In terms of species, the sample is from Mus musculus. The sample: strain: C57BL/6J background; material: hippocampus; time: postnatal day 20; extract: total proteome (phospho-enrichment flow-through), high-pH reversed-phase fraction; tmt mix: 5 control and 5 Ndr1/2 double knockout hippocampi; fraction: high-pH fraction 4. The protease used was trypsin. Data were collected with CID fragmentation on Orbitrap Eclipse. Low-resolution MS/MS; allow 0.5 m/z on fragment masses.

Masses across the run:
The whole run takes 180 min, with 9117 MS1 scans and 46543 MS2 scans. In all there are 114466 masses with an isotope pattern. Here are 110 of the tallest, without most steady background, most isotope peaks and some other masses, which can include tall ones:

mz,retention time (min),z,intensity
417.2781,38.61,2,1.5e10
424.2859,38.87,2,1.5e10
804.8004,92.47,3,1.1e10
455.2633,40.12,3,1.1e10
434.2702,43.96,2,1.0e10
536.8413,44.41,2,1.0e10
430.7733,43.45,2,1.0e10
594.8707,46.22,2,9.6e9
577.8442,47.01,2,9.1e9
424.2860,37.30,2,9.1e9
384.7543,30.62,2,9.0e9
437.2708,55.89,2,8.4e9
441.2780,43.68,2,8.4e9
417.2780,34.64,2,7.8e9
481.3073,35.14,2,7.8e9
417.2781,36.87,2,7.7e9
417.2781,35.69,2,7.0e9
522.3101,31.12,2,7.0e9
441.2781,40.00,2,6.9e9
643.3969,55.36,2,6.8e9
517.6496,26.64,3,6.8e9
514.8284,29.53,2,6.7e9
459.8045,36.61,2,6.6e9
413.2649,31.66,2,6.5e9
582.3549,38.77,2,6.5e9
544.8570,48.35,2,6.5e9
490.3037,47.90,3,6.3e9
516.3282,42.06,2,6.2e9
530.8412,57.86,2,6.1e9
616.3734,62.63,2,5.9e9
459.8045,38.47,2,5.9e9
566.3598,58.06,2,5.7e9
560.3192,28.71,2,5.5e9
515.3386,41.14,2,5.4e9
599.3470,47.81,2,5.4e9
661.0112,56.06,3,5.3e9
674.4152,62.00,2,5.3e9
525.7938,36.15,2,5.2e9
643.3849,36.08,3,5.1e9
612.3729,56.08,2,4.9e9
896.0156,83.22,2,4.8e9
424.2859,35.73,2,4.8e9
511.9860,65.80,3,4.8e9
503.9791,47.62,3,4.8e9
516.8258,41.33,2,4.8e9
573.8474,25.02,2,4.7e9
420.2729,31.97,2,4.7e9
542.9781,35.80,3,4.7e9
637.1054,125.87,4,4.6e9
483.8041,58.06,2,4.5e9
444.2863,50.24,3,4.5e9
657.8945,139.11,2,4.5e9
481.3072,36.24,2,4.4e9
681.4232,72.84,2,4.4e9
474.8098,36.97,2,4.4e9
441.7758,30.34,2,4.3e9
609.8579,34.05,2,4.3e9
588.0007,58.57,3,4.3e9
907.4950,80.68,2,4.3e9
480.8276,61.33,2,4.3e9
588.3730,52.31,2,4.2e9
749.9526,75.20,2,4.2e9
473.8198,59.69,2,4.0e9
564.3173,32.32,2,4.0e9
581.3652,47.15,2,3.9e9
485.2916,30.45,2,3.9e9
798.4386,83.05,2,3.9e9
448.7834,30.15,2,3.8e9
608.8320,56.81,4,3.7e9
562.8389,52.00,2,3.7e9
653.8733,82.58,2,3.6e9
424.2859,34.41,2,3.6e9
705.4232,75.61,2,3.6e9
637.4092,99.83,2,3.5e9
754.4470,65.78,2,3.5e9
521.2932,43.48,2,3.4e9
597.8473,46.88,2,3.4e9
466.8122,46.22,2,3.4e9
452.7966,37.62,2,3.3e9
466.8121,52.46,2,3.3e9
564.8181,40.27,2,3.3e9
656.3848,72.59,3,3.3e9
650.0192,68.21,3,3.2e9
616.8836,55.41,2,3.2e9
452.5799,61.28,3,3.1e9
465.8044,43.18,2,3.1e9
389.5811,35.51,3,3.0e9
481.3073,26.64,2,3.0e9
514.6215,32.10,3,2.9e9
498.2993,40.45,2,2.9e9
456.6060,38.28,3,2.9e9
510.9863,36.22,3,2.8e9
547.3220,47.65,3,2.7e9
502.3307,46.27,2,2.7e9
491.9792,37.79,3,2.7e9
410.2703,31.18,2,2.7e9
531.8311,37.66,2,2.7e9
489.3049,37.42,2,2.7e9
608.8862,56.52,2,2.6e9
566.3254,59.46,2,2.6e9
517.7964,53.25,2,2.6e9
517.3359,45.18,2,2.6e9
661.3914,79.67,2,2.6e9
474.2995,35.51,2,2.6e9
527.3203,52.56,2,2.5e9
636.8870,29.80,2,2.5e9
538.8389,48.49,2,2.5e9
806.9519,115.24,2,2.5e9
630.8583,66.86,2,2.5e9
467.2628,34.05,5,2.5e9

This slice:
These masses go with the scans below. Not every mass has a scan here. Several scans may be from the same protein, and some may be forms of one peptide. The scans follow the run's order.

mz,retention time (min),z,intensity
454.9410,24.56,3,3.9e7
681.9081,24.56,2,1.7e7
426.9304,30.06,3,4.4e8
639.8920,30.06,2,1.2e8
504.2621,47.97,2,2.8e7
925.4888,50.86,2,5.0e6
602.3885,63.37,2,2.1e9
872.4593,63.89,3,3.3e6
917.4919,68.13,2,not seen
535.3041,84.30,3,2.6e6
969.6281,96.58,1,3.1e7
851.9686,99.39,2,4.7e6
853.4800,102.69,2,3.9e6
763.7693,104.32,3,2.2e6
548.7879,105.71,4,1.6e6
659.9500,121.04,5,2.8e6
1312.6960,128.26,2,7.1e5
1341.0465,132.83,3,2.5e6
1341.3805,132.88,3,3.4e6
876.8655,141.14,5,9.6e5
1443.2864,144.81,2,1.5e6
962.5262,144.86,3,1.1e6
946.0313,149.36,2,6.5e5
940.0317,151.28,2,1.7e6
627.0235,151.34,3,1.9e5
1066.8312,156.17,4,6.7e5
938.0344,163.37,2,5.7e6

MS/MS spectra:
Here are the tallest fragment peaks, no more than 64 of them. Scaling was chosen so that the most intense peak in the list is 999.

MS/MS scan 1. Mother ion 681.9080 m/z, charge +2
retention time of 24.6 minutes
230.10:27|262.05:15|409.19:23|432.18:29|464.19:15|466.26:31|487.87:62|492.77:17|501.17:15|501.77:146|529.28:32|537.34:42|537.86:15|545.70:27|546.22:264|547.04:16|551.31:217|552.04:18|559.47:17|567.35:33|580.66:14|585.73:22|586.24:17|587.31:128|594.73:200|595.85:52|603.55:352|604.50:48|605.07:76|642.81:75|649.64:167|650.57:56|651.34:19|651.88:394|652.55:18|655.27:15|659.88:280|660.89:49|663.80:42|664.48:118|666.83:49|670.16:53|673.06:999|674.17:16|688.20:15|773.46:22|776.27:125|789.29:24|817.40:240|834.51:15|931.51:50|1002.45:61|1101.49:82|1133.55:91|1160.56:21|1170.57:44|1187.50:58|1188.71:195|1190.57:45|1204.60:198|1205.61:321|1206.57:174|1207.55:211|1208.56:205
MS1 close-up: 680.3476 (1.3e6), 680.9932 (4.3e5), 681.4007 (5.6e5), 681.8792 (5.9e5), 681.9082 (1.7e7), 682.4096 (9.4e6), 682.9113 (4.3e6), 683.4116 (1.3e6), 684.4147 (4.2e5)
Explained peaks:
ion	m/z
y2+	262.05
y4+	432.18
y5+	546.22
y7+	776.27
b1+	587.31
b3+	817.40
b4+	931.51
b5+	1002.45
b5++	501.77
b6+	1101.49
b6++	551.31
b7+	1188.71
b7++	594.73
y5-NH3+	529.28
b7-H2O+	1170.57
a3+	789.29
a7+	1160.56
precursor-H2O++	673.06
y5+ isotope	547.04
Plausible peptides:
- (+229.16)-K(+229.16)TENAVSR (firm)
Source protein: Isoleucine--tRNA ligase, cytoplasmic (Iars1, Q8BU30)

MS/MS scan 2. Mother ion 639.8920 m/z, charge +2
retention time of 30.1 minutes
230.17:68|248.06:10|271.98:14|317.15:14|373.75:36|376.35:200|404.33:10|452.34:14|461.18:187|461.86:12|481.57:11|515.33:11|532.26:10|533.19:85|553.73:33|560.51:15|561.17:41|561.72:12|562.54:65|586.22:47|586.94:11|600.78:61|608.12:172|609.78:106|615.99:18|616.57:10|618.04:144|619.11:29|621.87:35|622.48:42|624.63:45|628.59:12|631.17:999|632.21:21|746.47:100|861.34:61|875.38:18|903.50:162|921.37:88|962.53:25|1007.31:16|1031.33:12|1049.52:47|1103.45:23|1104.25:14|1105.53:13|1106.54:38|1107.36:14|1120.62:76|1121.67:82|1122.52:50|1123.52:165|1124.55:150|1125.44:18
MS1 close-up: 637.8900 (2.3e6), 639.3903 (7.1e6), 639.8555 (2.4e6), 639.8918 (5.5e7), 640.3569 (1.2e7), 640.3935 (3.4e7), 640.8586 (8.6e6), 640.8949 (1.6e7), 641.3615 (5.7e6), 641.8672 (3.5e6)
Explained peaks:
ion	m/z
y1+	376.35
y4+	746.47
y4++	373.75
y6+	962.53
b3+	533.19
b6+	903.50
precursor-H2O++	631.17
Plausible peptides:
- (+229.16)-SSETLRK(+229.16) (good)
Source protein: 2',3'-cyclic-nucleotide 3'-phosphodiesterase (Cnp, P16330)

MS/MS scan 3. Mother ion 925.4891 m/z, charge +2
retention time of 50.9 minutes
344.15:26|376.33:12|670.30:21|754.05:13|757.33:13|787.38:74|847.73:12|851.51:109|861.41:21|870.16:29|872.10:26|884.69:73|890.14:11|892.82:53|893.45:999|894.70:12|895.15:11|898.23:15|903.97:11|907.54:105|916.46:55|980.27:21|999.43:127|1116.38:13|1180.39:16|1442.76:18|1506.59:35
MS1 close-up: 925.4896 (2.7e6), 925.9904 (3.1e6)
Explained peaks:
ion	m/z
y6+	851.51
y7+	980.27
y12+	1506.59
b1+	344.15
b4+	670.30
b5+	757.33
b6+	870.16
b7+	999.43
precursor-H2O++	916.46
Plausible peptides:
- (+229.16)-NPTQSLEPSM(+15.99)GSK(+229.16) (firm)
Source protein: Isoform 2 of Protein FAM171B (Fam171b, Q14CH0-2) (or a close relative)

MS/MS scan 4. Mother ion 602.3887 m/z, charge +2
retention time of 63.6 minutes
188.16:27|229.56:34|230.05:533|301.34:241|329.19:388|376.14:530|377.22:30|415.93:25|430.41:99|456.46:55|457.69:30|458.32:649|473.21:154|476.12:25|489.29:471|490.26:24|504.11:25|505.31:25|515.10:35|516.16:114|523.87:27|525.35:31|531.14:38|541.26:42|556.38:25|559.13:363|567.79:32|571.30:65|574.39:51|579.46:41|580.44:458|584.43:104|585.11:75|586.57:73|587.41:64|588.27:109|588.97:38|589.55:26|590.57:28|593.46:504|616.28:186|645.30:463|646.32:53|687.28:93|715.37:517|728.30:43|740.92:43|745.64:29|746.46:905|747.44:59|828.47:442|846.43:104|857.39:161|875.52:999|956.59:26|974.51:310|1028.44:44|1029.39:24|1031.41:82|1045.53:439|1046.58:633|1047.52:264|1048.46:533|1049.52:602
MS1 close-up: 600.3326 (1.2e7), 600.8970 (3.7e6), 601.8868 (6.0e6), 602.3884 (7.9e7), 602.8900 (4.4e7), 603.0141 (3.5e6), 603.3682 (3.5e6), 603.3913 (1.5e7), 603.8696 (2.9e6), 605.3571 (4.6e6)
Explained peaks:
ion	m/z
y1+	376.14
y2+	489.29
y4+	645.30
y5+	746.46
y6+	875.52
b1+	329.19
b2+	458.32
b3+	559.13
b4+	616.28
b5+	715.37
b6+	828.47
y3-NH3+	571.30
y6-H2O+	857.39
b3-H2O+	541.26
a5+	687.28
y3+ or a4+	588.27
precursor-H2O++	593.46
y1+ isotope	377.22
y2+ isotope	490.26
y4+ isotope	646.32
y5+ isotope	747.44
Plausible peptides:
- (+229.16)-VETGVLK(+229.16) (good)

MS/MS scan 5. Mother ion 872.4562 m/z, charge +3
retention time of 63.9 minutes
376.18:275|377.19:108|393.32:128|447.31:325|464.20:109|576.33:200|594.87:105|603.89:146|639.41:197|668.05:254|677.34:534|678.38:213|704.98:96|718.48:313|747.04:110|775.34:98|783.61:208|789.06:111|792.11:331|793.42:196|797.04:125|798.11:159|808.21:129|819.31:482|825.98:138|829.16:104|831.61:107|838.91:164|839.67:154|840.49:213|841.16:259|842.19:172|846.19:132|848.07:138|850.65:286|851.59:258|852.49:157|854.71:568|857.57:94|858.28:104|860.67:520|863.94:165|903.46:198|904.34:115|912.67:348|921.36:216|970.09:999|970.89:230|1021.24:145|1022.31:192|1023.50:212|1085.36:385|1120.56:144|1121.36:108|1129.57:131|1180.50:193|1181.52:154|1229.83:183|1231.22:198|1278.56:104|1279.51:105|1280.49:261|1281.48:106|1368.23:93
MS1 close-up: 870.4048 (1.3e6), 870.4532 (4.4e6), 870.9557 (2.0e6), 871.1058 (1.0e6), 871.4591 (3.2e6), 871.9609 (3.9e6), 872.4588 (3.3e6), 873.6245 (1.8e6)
Explained peaks:
ion	m/z
y1+	376.18
y2+	447.31
y3+	576.33
y4+	677.34
y6+	921.36
y7+	1022.31
y9+	1180.50
y14++	792.11
b9++	603.89
b10++	639.41
b11++	668.05
b12++	718.48
b13++	747.04
b15++	848.07
b16++	912.67
b17++	970.09
b19++	1085.36
y5-NH3+	775.34
b15-H2O++	838.91
y4+ isotope	678.38
y9+ isotope	1181.52
Plausible peptides:
- (+229.16)-ERFGIVTSSAGTGTTEDTEAK(+229.16) (firm)
Source protein: SAP domain-containing ribonucleoprotein (Sarnp, Q9D1J3)

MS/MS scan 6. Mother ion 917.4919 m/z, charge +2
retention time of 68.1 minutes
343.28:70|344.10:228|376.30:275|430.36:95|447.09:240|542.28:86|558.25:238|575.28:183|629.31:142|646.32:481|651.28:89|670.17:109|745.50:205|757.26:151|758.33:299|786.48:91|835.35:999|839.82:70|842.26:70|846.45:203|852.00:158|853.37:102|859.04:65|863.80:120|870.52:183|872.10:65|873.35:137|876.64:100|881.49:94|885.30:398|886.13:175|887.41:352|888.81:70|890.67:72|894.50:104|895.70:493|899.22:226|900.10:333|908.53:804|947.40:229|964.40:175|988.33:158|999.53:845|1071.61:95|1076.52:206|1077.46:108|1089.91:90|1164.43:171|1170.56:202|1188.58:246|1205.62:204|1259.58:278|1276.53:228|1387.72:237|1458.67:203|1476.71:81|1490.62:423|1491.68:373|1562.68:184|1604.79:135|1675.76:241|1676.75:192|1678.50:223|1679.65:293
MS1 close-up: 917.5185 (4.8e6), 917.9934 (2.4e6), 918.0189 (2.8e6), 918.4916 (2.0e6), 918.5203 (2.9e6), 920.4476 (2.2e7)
Against scan 3, the neutral mass is about 15.99 Da lighter. Recurring here: scan 3's b1+, b4+, b5+, b6+ and b7+. Moved by the same mass: scan 3's y6+ to 835.35, y7+ to 964.40, y12+ to 1490.62.
Explained peaks:
ion	m/z
y1+	376.30
y4+	651.28
y6+	835.35
y7+	964.40
y9+	1164.43
y12+	1490.62
b1+	344.10
b3+	542.28
b4+	670.17
b5+	757.26
b6+	870.52
b7+	999.53
b12+	1458.67
y7-NH3+	947.40
b6-NH3+	853.37
a6+	842.26
precursor-H2O++	908.53
y12+ isotope	1491.68
Plausible peptides:
- (+229.16)-NPTQSLEPSMGSK(+229.16) (firm)
Source protein: Isoform 2 of Protein FAM171B (Fam171b, Q14CH0-2) (or a close relative)

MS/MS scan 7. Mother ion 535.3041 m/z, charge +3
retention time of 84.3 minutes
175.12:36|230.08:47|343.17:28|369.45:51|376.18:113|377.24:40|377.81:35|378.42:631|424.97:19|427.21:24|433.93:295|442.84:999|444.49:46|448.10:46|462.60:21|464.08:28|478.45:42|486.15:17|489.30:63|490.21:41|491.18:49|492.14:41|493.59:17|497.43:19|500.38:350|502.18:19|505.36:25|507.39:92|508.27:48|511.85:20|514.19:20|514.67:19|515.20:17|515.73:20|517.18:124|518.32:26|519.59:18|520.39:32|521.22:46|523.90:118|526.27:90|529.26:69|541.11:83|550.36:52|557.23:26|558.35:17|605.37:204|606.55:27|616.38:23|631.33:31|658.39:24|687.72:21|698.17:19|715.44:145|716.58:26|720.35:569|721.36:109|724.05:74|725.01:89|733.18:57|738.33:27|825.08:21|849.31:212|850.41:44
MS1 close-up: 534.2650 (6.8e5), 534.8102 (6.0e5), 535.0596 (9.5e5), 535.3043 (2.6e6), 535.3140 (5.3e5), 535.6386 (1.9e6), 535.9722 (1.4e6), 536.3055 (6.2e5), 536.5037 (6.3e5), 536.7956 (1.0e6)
Explained peaks:
ion	m/z
y1+	175.12
y4+	557.23
y5+	658.39
y6++	378.42
y7++	442.84
y8++	500.38
y10++	631.33
b1+	343.17
b3+	605.37
b4+	720.35
b5+	849.31
b10++	715.44
y7-H2O++	433.93
b3+ isotope	606.55
b4+ isotope	721.36
b5+ isotope	850.41
Plausible peptides:
- (+229.16)-IFDDEPTIIRR (firm)
Source protein: UMP-CMP kinase 2, mitochondrial (Cmpk2, Q3U5Q7)

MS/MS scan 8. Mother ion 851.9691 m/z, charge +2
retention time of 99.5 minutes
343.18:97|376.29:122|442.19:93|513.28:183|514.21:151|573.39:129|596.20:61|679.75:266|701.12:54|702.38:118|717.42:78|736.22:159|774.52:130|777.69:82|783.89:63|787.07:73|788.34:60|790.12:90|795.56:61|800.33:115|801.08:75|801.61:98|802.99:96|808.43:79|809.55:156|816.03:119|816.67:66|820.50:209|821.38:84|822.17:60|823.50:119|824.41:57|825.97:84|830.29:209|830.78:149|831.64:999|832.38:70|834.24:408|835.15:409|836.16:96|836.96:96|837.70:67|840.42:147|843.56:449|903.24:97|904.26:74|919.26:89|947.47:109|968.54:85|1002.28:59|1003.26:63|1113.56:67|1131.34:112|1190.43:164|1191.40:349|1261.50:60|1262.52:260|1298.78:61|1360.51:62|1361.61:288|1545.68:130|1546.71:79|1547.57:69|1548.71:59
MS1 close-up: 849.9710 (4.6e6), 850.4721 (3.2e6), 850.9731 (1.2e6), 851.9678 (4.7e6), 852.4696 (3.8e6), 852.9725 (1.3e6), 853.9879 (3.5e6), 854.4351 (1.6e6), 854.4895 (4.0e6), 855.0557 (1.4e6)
Explained peaks:
ion	m/z
y4+	442.19
y5+	513.28
y8+	903.24
y9+	1002.28
y12+	1360.51
b1+	343.18
b3+	573.39
b4+	701.12
b5+	800.33
b6+	947.47
b8+	1190.43
b9+	1261.50
y10-NH3+	1113.56
Plausible peptides:
- (+229.16)-LTEQVFNEAPGIR (firm)
Source protein: Alanine aminotransferase 1 (Gpt, Q8QZR5)

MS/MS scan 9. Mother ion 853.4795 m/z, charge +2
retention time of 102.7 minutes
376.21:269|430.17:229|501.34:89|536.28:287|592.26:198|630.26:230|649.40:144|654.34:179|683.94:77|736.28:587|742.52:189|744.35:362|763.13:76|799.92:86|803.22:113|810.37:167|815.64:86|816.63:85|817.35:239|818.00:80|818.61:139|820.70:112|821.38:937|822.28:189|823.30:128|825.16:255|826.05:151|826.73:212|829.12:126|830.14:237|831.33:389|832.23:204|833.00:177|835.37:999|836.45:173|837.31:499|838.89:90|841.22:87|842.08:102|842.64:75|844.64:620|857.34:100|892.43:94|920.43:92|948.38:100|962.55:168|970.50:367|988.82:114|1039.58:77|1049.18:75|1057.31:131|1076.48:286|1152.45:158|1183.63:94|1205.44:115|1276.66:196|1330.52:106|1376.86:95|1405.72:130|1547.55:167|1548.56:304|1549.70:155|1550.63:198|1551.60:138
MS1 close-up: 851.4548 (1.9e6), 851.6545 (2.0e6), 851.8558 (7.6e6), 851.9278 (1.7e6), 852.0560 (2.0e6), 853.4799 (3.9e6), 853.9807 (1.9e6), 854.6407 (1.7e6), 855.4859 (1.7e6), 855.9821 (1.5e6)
Explained peaks:
ion	m/z
y1+	376.21
y2+	536.28
y3+	649.40
y4+	736.28
y6+	962.55
y7+	1076.48
y9+	1276.66
y10+	1405.72
b2+	430.17
b3+	501.34
b4+	630.26
b5+	744.35
b6+	857.34
b7+	970.50
b10+	1330.52
b8-H2O+	1039.58
precursor-H2O++	844.64
Plausible peptides:
- (+229.16)-AEAENLLSLC(+57.02)K(+229.16) (firm)
Source protein: SH2 domain-containing adapter protein D (Shd, O88834)

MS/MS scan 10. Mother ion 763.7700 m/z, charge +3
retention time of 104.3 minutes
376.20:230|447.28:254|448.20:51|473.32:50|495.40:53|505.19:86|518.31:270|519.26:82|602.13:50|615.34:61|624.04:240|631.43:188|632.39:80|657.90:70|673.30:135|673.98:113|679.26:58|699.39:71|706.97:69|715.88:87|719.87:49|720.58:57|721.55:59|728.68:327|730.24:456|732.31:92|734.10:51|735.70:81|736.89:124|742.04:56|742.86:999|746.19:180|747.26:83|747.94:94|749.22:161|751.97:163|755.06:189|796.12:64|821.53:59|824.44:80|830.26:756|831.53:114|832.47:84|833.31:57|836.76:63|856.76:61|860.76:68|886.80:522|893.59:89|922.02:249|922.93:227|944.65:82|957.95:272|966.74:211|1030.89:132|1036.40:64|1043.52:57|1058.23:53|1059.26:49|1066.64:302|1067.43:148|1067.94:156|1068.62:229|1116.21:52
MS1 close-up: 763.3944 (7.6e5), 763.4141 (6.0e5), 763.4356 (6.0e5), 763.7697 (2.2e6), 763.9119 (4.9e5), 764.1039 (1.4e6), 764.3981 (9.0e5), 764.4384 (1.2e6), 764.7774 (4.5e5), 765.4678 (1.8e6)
Explained peaks:
ion	m/z
y1+	376.20
y2+	447.28
y3+	518.31
y4+	631.43
y6+	831.53
y7+	944.65
y8+	1043.52
y11++	728.68
y15++	966.74
b2+	505.19
b6++	495.40
b8++	624.04
b9++	673.30
b10++	730.24
b12++	830.26
b13++	886.80
b14++	922.02
y2+ isotope	448.20
y3+ isotope	519.26
y4+ isotope	632.39
Plausible peptides:
- (+229.16)-QFQAERQEVLAELAAK(+229.16) (firm)
Source protein: Alanine aminotransferase 1 (Gpt, Q8QZR5)

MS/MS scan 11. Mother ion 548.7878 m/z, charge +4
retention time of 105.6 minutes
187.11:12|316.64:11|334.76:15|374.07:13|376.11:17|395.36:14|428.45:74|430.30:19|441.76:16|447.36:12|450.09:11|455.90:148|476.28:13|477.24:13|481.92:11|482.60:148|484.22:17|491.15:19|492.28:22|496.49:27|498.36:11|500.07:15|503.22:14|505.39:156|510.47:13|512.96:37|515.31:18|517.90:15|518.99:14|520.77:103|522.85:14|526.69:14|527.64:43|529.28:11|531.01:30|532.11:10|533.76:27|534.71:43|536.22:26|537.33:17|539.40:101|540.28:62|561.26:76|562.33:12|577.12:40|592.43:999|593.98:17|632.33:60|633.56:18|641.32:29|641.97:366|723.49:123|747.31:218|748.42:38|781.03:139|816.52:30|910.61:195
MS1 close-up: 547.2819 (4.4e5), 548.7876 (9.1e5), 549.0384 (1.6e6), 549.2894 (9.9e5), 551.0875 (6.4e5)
Explained peaks:
ion	m/z
y8++	520.77
y10++	592.43
y11+++	428.45
y12++	723.49
y12+++	482.60
y13++	781.03
y14++	816.52
b3+	561.26
b4+	632.33
b5+	747.31
b7++	505.39
b9++	577.12
y7++ or b6++	455.90
y11++ or b10++	641.97
y7+ or b6+	910.61
b3+ isotope	562.33
b5+ isotope	748.42
Plausible peptides:
- (+229.16)-ISMADYVSGELEHVTRR (firm)
Source protein: ATP-dependent 6-phosphofructokinase, liver type (Pfkl, P12382)

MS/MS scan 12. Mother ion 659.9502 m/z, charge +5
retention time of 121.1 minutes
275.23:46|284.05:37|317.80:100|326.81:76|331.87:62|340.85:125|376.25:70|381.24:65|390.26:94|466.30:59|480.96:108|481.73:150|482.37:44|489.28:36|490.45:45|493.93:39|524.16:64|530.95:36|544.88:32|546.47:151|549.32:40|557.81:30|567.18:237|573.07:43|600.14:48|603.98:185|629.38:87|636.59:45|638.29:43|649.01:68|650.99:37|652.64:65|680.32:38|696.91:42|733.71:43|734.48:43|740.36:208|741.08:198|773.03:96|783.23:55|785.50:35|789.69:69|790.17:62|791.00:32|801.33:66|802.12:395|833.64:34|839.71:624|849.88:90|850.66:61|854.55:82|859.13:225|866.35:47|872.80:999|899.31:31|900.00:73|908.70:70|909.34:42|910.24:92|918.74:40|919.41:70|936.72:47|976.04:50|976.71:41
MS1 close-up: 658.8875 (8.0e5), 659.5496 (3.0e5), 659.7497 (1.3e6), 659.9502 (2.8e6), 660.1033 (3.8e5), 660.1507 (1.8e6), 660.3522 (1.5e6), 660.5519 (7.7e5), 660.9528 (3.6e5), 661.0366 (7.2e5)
Explained peaks:
ion	m/z
y1+	376.25
y2+	489.28
y7++	546.47
y10++	740.36
y12++	854.55
y18+++	802.12
y19+++	839.71
y20+++	872.80
b2+	466.30
b4+	680.32
b4++	340.85
b5++	390.26
b13++	859.13
b3-H2O+	549.32
b13-H2O++	849.88
b3+ or b13-H2O+++	567.18
b9++ or y8++	603.98
y21+++ or y13-H2O++	910.24
Plausible peptides:
- (+229.16)-VHTIVISVQHDEEVC(+57.02)LDEMRDALK(+229.16) selected as M+1 (firm)
Source protein: S-adenosylmethionine synthase isoform type-2 (Mat2a, Q3THS6)

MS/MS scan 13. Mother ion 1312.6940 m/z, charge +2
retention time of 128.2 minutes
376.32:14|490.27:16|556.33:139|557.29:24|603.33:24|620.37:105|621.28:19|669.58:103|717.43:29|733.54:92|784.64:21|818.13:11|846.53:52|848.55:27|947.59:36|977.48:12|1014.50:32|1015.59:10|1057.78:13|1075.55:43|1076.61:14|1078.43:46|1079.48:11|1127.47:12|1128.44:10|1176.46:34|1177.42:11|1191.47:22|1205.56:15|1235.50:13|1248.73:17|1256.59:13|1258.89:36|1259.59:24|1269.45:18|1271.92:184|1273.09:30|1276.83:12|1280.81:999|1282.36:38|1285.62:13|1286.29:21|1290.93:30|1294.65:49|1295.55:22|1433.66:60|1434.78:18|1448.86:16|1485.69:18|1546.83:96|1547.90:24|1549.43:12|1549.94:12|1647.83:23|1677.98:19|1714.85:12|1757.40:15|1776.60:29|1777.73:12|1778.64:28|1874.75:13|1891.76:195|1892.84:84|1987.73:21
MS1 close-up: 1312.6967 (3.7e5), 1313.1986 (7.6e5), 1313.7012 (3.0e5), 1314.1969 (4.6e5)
Explained peaks:
ion	m/z
y3+	620.37
y4+	733.54
y5+	848.55
y6+	977.48
y7+	1078.43
y8+	1191.47
b4+	717.43
b5+	846.53
b6+	947.59
b7+	1075.55
b8+	1176.46
b10+	1433.66
b11+	1546.83
b12+	1647.83
b14+	1891.76
y3+ isotope	621.28
b7+ isotope	1076.61
y7+ isotope	1079.48
b8+ isotope	1177.42
b10+ isotope	1434.78
b11+ isotope	1547.90
b14+ isotope	1892.84
Plausible peptides:
- (+229.16)-LFLNETQTQEITEDIPM(+15.99)K(+229.16) (firm)
Source protein: Isoleucine--tRNA ligase, cytoplasmic (Iars1, Q8BU30)

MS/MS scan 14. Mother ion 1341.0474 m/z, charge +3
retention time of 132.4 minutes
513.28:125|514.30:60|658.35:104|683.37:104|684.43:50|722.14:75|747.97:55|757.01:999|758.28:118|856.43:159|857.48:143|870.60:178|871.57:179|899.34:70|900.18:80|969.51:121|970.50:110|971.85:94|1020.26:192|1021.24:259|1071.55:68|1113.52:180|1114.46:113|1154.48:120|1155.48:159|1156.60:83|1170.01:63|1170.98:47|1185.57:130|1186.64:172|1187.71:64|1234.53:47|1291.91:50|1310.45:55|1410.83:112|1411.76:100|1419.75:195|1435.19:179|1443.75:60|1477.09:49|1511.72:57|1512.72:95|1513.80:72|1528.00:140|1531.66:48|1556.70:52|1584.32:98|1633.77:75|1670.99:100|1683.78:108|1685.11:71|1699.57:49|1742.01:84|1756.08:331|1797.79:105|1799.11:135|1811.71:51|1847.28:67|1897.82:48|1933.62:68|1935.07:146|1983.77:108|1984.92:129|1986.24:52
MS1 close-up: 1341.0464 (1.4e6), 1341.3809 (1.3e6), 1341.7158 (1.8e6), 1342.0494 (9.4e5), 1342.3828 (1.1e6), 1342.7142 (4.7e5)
Explained peaks:
ion	m/z
y5+	513.28
y7+	683.37
y9+	899.34
y12+	1154.48
y13+	1511.72
y15++	870.60
y17++	971.85
y18++	1020.26
y19++	1113.52
y20++	1170.01
b5+	658.35
b7+	856.43
b8+	969.51
b10+	1185.57
b14+	1683.78
y7+ isotope	684.43
Plausible peptides:
- (+229.16)-TAGAQVVLTDQELQLWPSDLDK(+229.16)PSASEGLPPGSR (good)
Source protein: 2',3'-cyclic-nucleotide 3'-phosphodiesterase (Cnp, P16330)

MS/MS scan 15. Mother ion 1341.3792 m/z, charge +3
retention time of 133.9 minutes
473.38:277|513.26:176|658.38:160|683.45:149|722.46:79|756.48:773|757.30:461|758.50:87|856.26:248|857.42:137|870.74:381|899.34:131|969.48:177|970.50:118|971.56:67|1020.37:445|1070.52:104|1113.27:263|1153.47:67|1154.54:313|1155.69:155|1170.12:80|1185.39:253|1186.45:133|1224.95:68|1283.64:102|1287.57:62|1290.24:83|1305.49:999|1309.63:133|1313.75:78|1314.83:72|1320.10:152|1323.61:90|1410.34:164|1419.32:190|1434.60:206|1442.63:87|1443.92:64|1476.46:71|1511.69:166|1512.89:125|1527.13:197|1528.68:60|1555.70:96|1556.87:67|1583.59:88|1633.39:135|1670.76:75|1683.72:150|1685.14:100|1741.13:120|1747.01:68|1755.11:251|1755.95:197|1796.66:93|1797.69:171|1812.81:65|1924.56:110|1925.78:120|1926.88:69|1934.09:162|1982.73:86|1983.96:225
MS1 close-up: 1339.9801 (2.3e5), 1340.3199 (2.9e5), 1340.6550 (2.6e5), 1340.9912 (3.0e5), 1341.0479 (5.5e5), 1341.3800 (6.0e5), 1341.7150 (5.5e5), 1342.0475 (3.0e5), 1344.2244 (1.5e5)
Relative to scan 14, the neutral mass is about 1.00 Da heavier. Shared peaks include scan 14's y5+, y7+, y9+, y12+, y13+, y15++, y18++ and y19++.
Explained peaks:
ion	m/z
y5+	513.26
y7+	683.45
y9+	899.34
y12+	1154.54
y13+	1511.69
y13++	756.48
y15++	870.74
y18++	1020.37
y19++	1113.27
y22++	1290.24
y24++	1419.32
y25++	1476.46
y27++	1583.59
y28++	1633.39
b5+	658.38
b7+	856.26
b8+	969.48
b9+	1070.52
b10+	1185.39
b12++	722.46
b15+	1797.69
b16+	1983.96
b22++	1434.60
b27++	1670.76
b33++	1924.56
y24-H2O++	1410.34
a13+	1528.68
y26++ or b24++	1527.13
b7+ isotope	857.42
y12+ isotope	1155.69
b10+ isotope	1186.45
Plausible peptides:
- (+229.16)-TAGAQVVLTDQ(+0.98)ELQLWPSDLDK(+229.16)PSASEGLPPGSR (fair)
- (+229.16)-TAGAQVVLTDQELQ(+0.98)LWPSDLDK(+229.16)PSASEGLPPGSR (speculative)
- (+229.16)-TAGAQVVLTDQELQLWPSDLDK(+229.16)PSASEGLPPGSR selected as M+1 (speculative)
Source protein: 2',3'-cyclic-nucleotide 3'-phosphodiesterase (Cnp, P16330)

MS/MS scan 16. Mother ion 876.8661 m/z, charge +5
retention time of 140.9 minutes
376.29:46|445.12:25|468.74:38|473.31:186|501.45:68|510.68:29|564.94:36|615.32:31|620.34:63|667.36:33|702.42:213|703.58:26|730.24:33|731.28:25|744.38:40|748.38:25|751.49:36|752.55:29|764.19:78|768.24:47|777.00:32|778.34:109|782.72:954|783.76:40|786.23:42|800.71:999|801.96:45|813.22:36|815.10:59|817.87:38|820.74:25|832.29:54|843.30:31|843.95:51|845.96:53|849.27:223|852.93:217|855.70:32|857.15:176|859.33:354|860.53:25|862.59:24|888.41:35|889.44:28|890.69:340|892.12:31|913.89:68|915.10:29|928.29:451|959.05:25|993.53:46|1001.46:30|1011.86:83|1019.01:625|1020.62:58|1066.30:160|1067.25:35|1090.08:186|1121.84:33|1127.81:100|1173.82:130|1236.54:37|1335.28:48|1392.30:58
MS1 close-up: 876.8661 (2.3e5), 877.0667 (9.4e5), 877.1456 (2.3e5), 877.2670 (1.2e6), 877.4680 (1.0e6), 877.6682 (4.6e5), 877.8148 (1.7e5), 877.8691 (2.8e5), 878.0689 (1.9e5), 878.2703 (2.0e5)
Explained peaks:
ion	m/z
y1+	376.29
y10++	702.42
y12++	800.71
y13++	857.15
y16++	1019.01
y24+++	1011.86
y25+++	1066.30
b4+	615.32
b7+	888.41
b19+++	782.72
b23+++	928.29
Plausible peptides:
- (+229.16)-VSQAASDLLAYC(+57.02)EAHVREDPLIIPVPASENPFREK(+229.16) (firm)
Source protein: Guanine nucleotide-binding protein G(I)/G(S)/G(O) subunit gamma-4 (Gng4, P50153)

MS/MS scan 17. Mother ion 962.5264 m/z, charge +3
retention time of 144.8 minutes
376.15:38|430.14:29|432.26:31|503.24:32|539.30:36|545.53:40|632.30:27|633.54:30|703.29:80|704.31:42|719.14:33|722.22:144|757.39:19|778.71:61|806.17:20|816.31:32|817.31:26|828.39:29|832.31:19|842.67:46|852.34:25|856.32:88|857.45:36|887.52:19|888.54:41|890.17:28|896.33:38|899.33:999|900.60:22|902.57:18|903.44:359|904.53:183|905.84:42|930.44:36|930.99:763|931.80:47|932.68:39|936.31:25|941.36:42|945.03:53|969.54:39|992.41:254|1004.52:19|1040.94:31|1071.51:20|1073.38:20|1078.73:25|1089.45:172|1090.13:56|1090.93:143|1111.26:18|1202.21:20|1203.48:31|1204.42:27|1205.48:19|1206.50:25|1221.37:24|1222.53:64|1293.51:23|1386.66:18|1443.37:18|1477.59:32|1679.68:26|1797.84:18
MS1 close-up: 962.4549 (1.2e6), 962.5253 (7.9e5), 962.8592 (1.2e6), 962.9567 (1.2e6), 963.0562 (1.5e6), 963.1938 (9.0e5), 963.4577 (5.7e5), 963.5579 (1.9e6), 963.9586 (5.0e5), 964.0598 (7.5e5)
Compared with scan 14, this peptide measures about 1135.56 Da lighter. Recurring here: that scan's b7+ and b8+. Shifted by that mass: scan 14's y13+ to 376.15 (y1+ here).
Explained peaks:
ion	m/z
y1+	376.15
y6+	903.44
y7+	1089.45
b6+	757.39
b7+	856.32
b8+	969.54
b16++	992.41
a7+	828.39
b12++ or y10++	722.22
b15++ or y13-H2O++	899.33
b7+ isotope	857.45
y6+ isotope	904.53
Plausible peptides:
- (+229.16)-TAGAQVVLTDQELQLWPSDLDK(+229.16) (good)
Source protein: 2',3'-cyclic-nucleotide 3'-phosphodiesterase (Cnp, P16330)

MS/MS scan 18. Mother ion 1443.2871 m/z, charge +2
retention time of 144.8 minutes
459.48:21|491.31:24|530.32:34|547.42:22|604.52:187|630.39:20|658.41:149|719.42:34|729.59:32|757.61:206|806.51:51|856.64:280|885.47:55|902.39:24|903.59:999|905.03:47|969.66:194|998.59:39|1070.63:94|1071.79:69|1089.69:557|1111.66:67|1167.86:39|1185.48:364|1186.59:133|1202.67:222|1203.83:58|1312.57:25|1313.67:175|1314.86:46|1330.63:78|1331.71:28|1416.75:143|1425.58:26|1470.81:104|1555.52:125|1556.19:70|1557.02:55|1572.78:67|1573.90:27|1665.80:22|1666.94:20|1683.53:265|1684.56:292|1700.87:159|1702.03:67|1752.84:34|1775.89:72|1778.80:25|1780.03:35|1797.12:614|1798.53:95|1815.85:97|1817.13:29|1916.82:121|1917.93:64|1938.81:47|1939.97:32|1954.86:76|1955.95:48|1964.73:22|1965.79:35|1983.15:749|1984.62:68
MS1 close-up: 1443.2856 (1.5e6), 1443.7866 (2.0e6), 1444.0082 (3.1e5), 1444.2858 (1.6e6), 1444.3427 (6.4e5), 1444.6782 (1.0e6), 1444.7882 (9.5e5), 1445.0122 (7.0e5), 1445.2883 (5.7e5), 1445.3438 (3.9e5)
Same neutral mass as scan 17, at another charge and at about the same time. Shared peaks include scan 17's b6+, b7+, b8+, y6+ and y7+.
Explained peaks:
ion	m/z
y2+	491.31
y3+	604.52
y4+	719.42
y5+	806.51
y6+	903.59
y7+	1089.69
y8+	1202.67
y9+	1330.63
y11+	1572.78
y12+	1700.87
y13+	1815.85
y14+	1916.82
b3+	459.48
b4+	530.32
b5+	658.41
b6+	757.61
b7+	856.64
b8+	969.66
b9+	1070.63
b10+	1185.48
b15+	1797.12
b16+	1983.15
y6-H2O+	885.47
y9-H2O+	1312.57
b10-H2O+	1167.86
b14-H2O+	1665.80
b15-NH3+	1780.03
a5+	630.39
a6+	729.59
b11+ or y9-NH3+	1313.67
b9+ isotope	1071.79
b10+ isotope	1186.59
y8+ isotope	1203.83
y9+ isotope	1331.71
y11+ isotope	1573.90
y12+ isotope	1702.03
y14+ isotope	1917.93
Plausible peptides:
- (+229.16)-TAGAQVVLTDQELQLWPSDLDK(+229.16) (firm)
Source protein: 2',3'-cyclic-nucleotide 3'-phosphodiesterase (Cnp, P16330)

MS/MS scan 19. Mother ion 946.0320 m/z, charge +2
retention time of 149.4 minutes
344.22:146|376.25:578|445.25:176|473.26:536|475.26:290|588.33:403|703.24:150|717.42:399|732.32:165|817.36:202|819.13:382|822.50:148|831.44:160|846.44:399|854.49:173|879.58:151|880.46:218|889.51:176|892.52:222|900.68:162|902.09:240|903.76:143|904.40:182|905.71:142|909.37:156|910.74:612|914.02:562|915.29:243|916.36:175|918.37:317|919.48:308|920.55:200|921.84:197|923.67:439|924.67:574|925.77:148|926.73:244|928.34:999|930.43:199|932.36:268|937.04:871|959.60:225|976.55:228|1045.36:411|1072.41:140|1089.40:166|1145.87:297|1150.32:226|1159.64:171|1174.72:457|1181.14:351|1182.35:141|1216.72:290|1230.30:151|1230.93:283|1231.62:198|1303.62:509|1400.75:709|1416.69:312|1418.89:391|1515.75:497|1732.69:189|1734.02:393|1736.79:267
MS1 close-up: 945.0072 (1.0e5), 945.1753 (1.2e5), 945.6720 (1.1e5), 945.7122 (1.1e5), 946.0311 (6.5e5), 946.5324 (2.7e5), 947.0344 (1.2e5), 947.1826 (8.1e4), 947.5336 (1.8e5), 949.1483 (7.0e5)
Explained peaks:
ion	m/z
y1+	376.25
y2+	475.26
y3+	588.33
y4+	717.42
y5+	846.44
y6+	959.60
y8+	1159.64
y9+	1216.72
y10+	1418.89
b1+	344.22
b2+	473.26
b4+	732.32
b6+	932.36
b7+	1045.36
b9+	1303.62
b10+	1416.69
b11+	1515.75
a2+	445.25
a6+	904.40
precursor-H2O++	937.04
Plausible peptides:
- (+229.16)-NEW(+15.99)GSLLEELVK(+229.16) (good)
Source protein: ATP-dependent 6-phosphofructokinase, liver type (Pfkl, P12382)

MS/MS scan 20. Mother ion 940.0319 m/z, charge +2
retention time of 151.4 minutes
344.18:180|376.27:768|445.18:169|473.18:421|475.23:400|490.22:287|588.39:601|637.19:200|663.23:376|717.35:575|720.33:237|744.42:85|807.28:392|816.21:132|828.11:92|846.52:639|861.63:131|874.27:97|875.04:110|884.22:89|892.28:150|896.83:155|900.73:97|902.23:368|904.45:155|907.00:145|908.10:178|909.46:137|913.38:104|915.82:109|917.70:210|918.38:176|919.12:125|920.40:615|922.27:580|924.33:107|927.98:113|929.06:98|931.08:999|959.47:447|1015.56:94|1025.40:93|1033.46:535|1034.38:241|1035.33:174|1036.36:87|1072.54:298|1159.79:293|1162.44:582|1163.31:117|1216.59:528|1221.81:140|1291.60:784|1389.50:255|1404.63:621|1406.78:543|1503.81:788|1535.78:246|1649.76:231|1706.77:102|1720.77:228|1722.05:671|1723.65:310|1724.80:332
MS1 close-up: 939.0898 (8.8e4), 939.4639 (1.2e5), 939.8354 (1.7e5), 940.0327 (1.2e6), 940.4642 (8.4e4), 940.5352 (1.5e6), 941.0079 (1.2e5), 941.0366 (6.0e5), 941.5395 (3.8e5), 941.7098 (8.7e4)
Relative to scan 19, this peptide measures about 12.00 Da lighter. Shared peaks include scan 19's b2+, y1+, y2+, y3+, y4+, y5+, y6+ and y9+. Shifted by that mass: scan 19's b4+ to 720.33, b6+ to 920.40, b7+ to 1033.46, b9+ to 1291.60, b10+ to 1404.63.
Explained peaks:
ion	m/z
y1+	376.27
y2+	475.23
y3+	588.39
y4+	717.35
y5+	846.52
y6+	959.47
y7+	1072.54
y9+	1216.59
y10+	1406.78
y11+	1535.78
b1+	344.18
b2+	473.18
b3+	663.23
b4+	720.33
b5+	807.28
b6+	920.40
b7+	1033.46
b8+	1162.44
b9+	1291.60
b10+	1404.63
b11+	1503.81
a2+	445.18
precursor-H2O++	931.08
b7+ isotope	1034.38
b8+ isotope	1163.31
Plausible peptides:
- (+229.16)-NEW(+3.99)GSLLEELVK(+229.16) (good)
Source protein: ATP-dependent 6-phosphofructokinase, liver type (Pfkl, P12382)

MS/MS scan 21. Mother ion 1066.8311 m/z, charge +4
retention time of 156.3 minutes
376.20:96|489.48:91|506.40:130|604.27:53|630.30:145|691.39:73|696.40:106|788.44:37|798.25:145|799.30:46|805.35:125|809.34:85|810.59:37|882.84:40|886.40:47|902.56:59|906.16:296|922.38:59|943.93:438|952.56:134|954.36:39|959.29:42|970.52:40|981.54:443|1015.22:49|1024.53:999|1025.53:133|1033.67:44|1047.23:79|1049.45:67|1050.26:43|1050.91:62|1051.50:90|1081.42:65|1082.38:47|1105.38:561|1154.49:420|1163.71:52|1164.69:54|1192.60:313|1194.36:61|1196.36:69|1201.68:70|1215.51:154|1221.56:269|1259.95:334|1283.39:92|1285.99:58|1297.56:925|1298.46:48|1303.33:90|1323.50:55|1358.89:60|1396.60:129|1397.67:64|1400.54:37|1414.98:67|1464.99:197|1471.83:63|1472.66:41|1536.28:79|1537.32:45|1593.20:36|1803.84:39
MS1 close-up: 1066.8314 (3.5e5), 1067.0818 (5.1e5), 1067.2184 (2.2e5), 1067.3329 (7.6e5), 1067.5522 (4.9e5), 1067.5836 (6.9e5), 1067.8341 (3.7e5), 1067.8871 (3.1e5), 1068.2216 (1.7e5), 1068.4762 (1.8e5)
Explained peaks:
ion	m/z
y1+	376.20
y2+	489.48
y3+	604.27
y4+	691.39
y5+	805.35
y6+	952.56
y7+	1081.42
y17++	1047.23
b5++	506.40
b16++	1215.51
b19+++	906.16
b20++	1414.98
b20+++	943.93
b21+++	981.54
b22+++	1024.53
b24+++	1105.38
y5-NH3+	788.44
b6-NH3+	1051.50
y7+ isotope	1082.38
Plausible peptides:
- (+229.16)-IVK(+229.16)PN(+0.98)GEK(+229.16)PDEFESGISQALLELEM(+15.99)NSDLK(+229.16) (good)
Source protein: Small ribosomal subunit protein eS7 (Rps7, P62082)

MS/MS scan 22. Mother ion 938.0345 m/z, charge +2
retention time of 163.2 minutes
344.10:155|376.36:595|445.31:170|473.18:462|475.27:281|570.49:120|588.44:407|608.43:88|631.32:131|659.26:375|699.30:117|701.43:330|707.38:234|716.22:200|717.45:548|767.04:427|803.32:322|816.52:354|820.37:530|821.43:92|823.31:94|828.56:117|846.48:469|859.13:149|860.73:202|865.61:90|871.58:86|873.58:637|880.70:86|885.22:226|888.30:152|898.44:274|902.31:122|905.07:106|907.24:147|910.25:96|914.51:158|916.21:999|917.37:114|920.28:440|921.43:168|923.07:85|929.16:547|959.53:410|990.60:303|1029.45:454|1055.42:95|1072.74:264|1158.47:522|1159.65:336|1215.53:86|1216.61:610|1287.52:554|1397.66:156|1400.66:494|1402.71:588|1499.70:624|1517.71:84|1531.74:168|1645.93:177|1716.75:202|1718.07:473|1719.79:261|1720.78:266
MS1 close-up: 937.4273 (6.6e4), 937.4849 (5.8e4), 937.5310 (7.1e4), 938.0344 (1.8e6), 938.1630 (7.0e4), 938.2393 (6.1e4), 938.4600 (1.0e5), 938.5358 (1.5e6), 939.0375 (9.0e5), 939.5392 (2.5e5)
Compared with scan 20, this peptide measures about 3.99 Da lighter. Shared peaks include scan 20's y1+, y2+, y3+, y4+, y5+, y6+, y7+ and y9+. Moved by the same mass: that scan's b3+ to 659.26, b4+ to 716.22, b5+ to 803.32, b7+ to 1029.45, b8+ to 1158.47.
Explained peaks:
ion	m/z
y1+	376.36
y2+	475.27
y3+	588.44
y4+	717.45
y5+	846.48
y6+	959.53
y7+	1072.74
y8+	1159.65
y9+	1216.61
y10+	1402.71
y11+	1531.74
b1+	344.10
b2+	473.18
b3+	659.26
b4+	716.22
b5+	803.32
b7+	1029.45
b8+	1158.47
b9+	1287.52
b10+	1400.66
b11+	1499.70
b4-NH3+	699.30
b6-H2O+	898.44
a2+	445.31
a3+	631.32
precursor-H2O++	929.16
Plausible peptides:
- (+229.16)-NEWGSLLEELVK(+229.16) (firm)
Source protein: ATP-dependent 6-phosphofructokinase, liver type (Pfkl, P12382)

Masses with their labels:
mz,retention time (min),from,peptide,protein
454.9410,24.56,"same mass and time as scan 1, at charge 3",(+229.16)-K(+229.16)TENAVSR,Iars1
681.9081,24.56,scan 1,(+229.16)-K(+229.16)TENAVSR,Iars1
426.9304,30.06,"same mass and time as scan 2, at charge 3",(+229.16)-SSETLRK(+229.16),Cnp
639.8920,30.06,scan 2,(+229.16)-SSETLRK(+229.16),Cnp
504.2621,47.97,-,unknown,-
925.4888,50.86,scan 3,(+229.16)-NPTQSLEPSM(+15.99)GSK(+229.16),Fam171b (or a close relative)
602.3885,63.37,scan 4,(+229.16)-VETGVLK(+229.16),-
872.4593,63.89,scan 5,(+229.16)-ERFGIVTSSAGTGTTEDTEAK(+229.16),Sarnp
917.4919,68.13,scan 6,(+229.16)-NPTQSLEPSMGSK(+229.16),Fam171b (or a close relative)
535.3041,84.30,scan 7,(+229.16)-IFDDEPTIIRR,Cmpk2
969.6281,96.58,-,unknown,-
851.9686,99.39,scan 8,(+229.16)-LTEQVFNEAPGIR,Gpt
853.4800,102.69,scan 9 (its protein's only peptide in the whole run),(+229.16)-AEAENLLSLC(+57.02)K(+229.16),Shd (rests on one peptide)
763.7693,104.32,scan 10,(+229.16)-QFQAERQEVLAELAAK(+229.16),Gpt
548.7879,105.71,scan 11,(+229.16)-ISMADYVSGELEHVTRR,Pfkl
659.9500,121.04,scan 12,(+229.16)-VHTIVISVQHDEEVC(+57.02)LDEMRDALK(+229.16) selected as M+1,Mat2a
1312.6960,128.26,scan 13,(+229.16)-LFLNETQTQEITEDIPM(+15.99)K(+229.16),Iars1
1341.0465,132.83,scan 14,(+229.16)-TAGAQVVLTDQELQLWPSDLDK(+229.16)PSASEGLPPGSR,Cnp
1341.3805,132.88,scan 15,(+229.16)-TAGAQVVLTDQ(+0.98)ELQLWPSDLDK(+229.16)PSASEGLPPGSR (modification uncertain),Cnp
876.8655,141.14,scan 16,(+229.16)-VSQAASDLLAYC(+57.02)EAHVREDPLIIPVPASENPFREK(+229.16),Gng4
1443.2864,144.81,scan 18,(+229.16)-TAGAQVVLTDQELQLWPSDLDK(+229.16),Cnp
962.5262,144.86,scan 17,(+229.16)-TAGAQVVLTDQELQLWPSDLDK(+229.16),Cnp
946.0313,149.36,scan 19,(+229.16)-NEW(+15.99)GSLLEELVK(+229.16),Pfkl
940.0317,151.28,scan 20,(+229.16)-NEW(+3.99)GSLLEELVK(+229.16),Pfkl
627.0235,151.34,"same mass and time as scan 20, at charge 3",(+229.16)-NEW(+3.99)GSLLEELVK(+229.16),Pfkl
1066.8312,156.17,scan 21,(+229.16)-IVK(+229.16)PN(+0.98)GEK(+229.16)PDEFESGISQALLELEM(+15.99)NSDLK(+229.16),Rps7
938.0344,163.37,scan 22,(+229.16)-NEWGSLLEELVK(+229.16),Pfkl

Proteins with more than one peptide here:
- Scans 1 and 13: 2 peptides of Isoleucine--tRNA ligase, cytoplasmic (Iars1, Q8BU30). These scans cover residues 817-824 and 1227-1244 of its 1262 residues.
- Scans 2, 14, 15, 17 and 18: 3 peptides of 2',3'-cyclic-nucleotide 3'-phosphodiesterase (Cnp, P16330). These scans cover residues 197-203 and 294-327 of its 420 residues.
- Scans 8 and 10: 2 peptides of Alanine aminotransferase 1 (Gpt, Q8QZR5). These scans cover residues 374-389 and 392-404 of its 496 residues.
- Scans 11, 19, 20 and 22: 2 peptides of ATP-dependent 6-phosphofructokinase, liver type (Pfkl, P12382). These scans cover residues 130-141 and 756-772 of its 780 residues.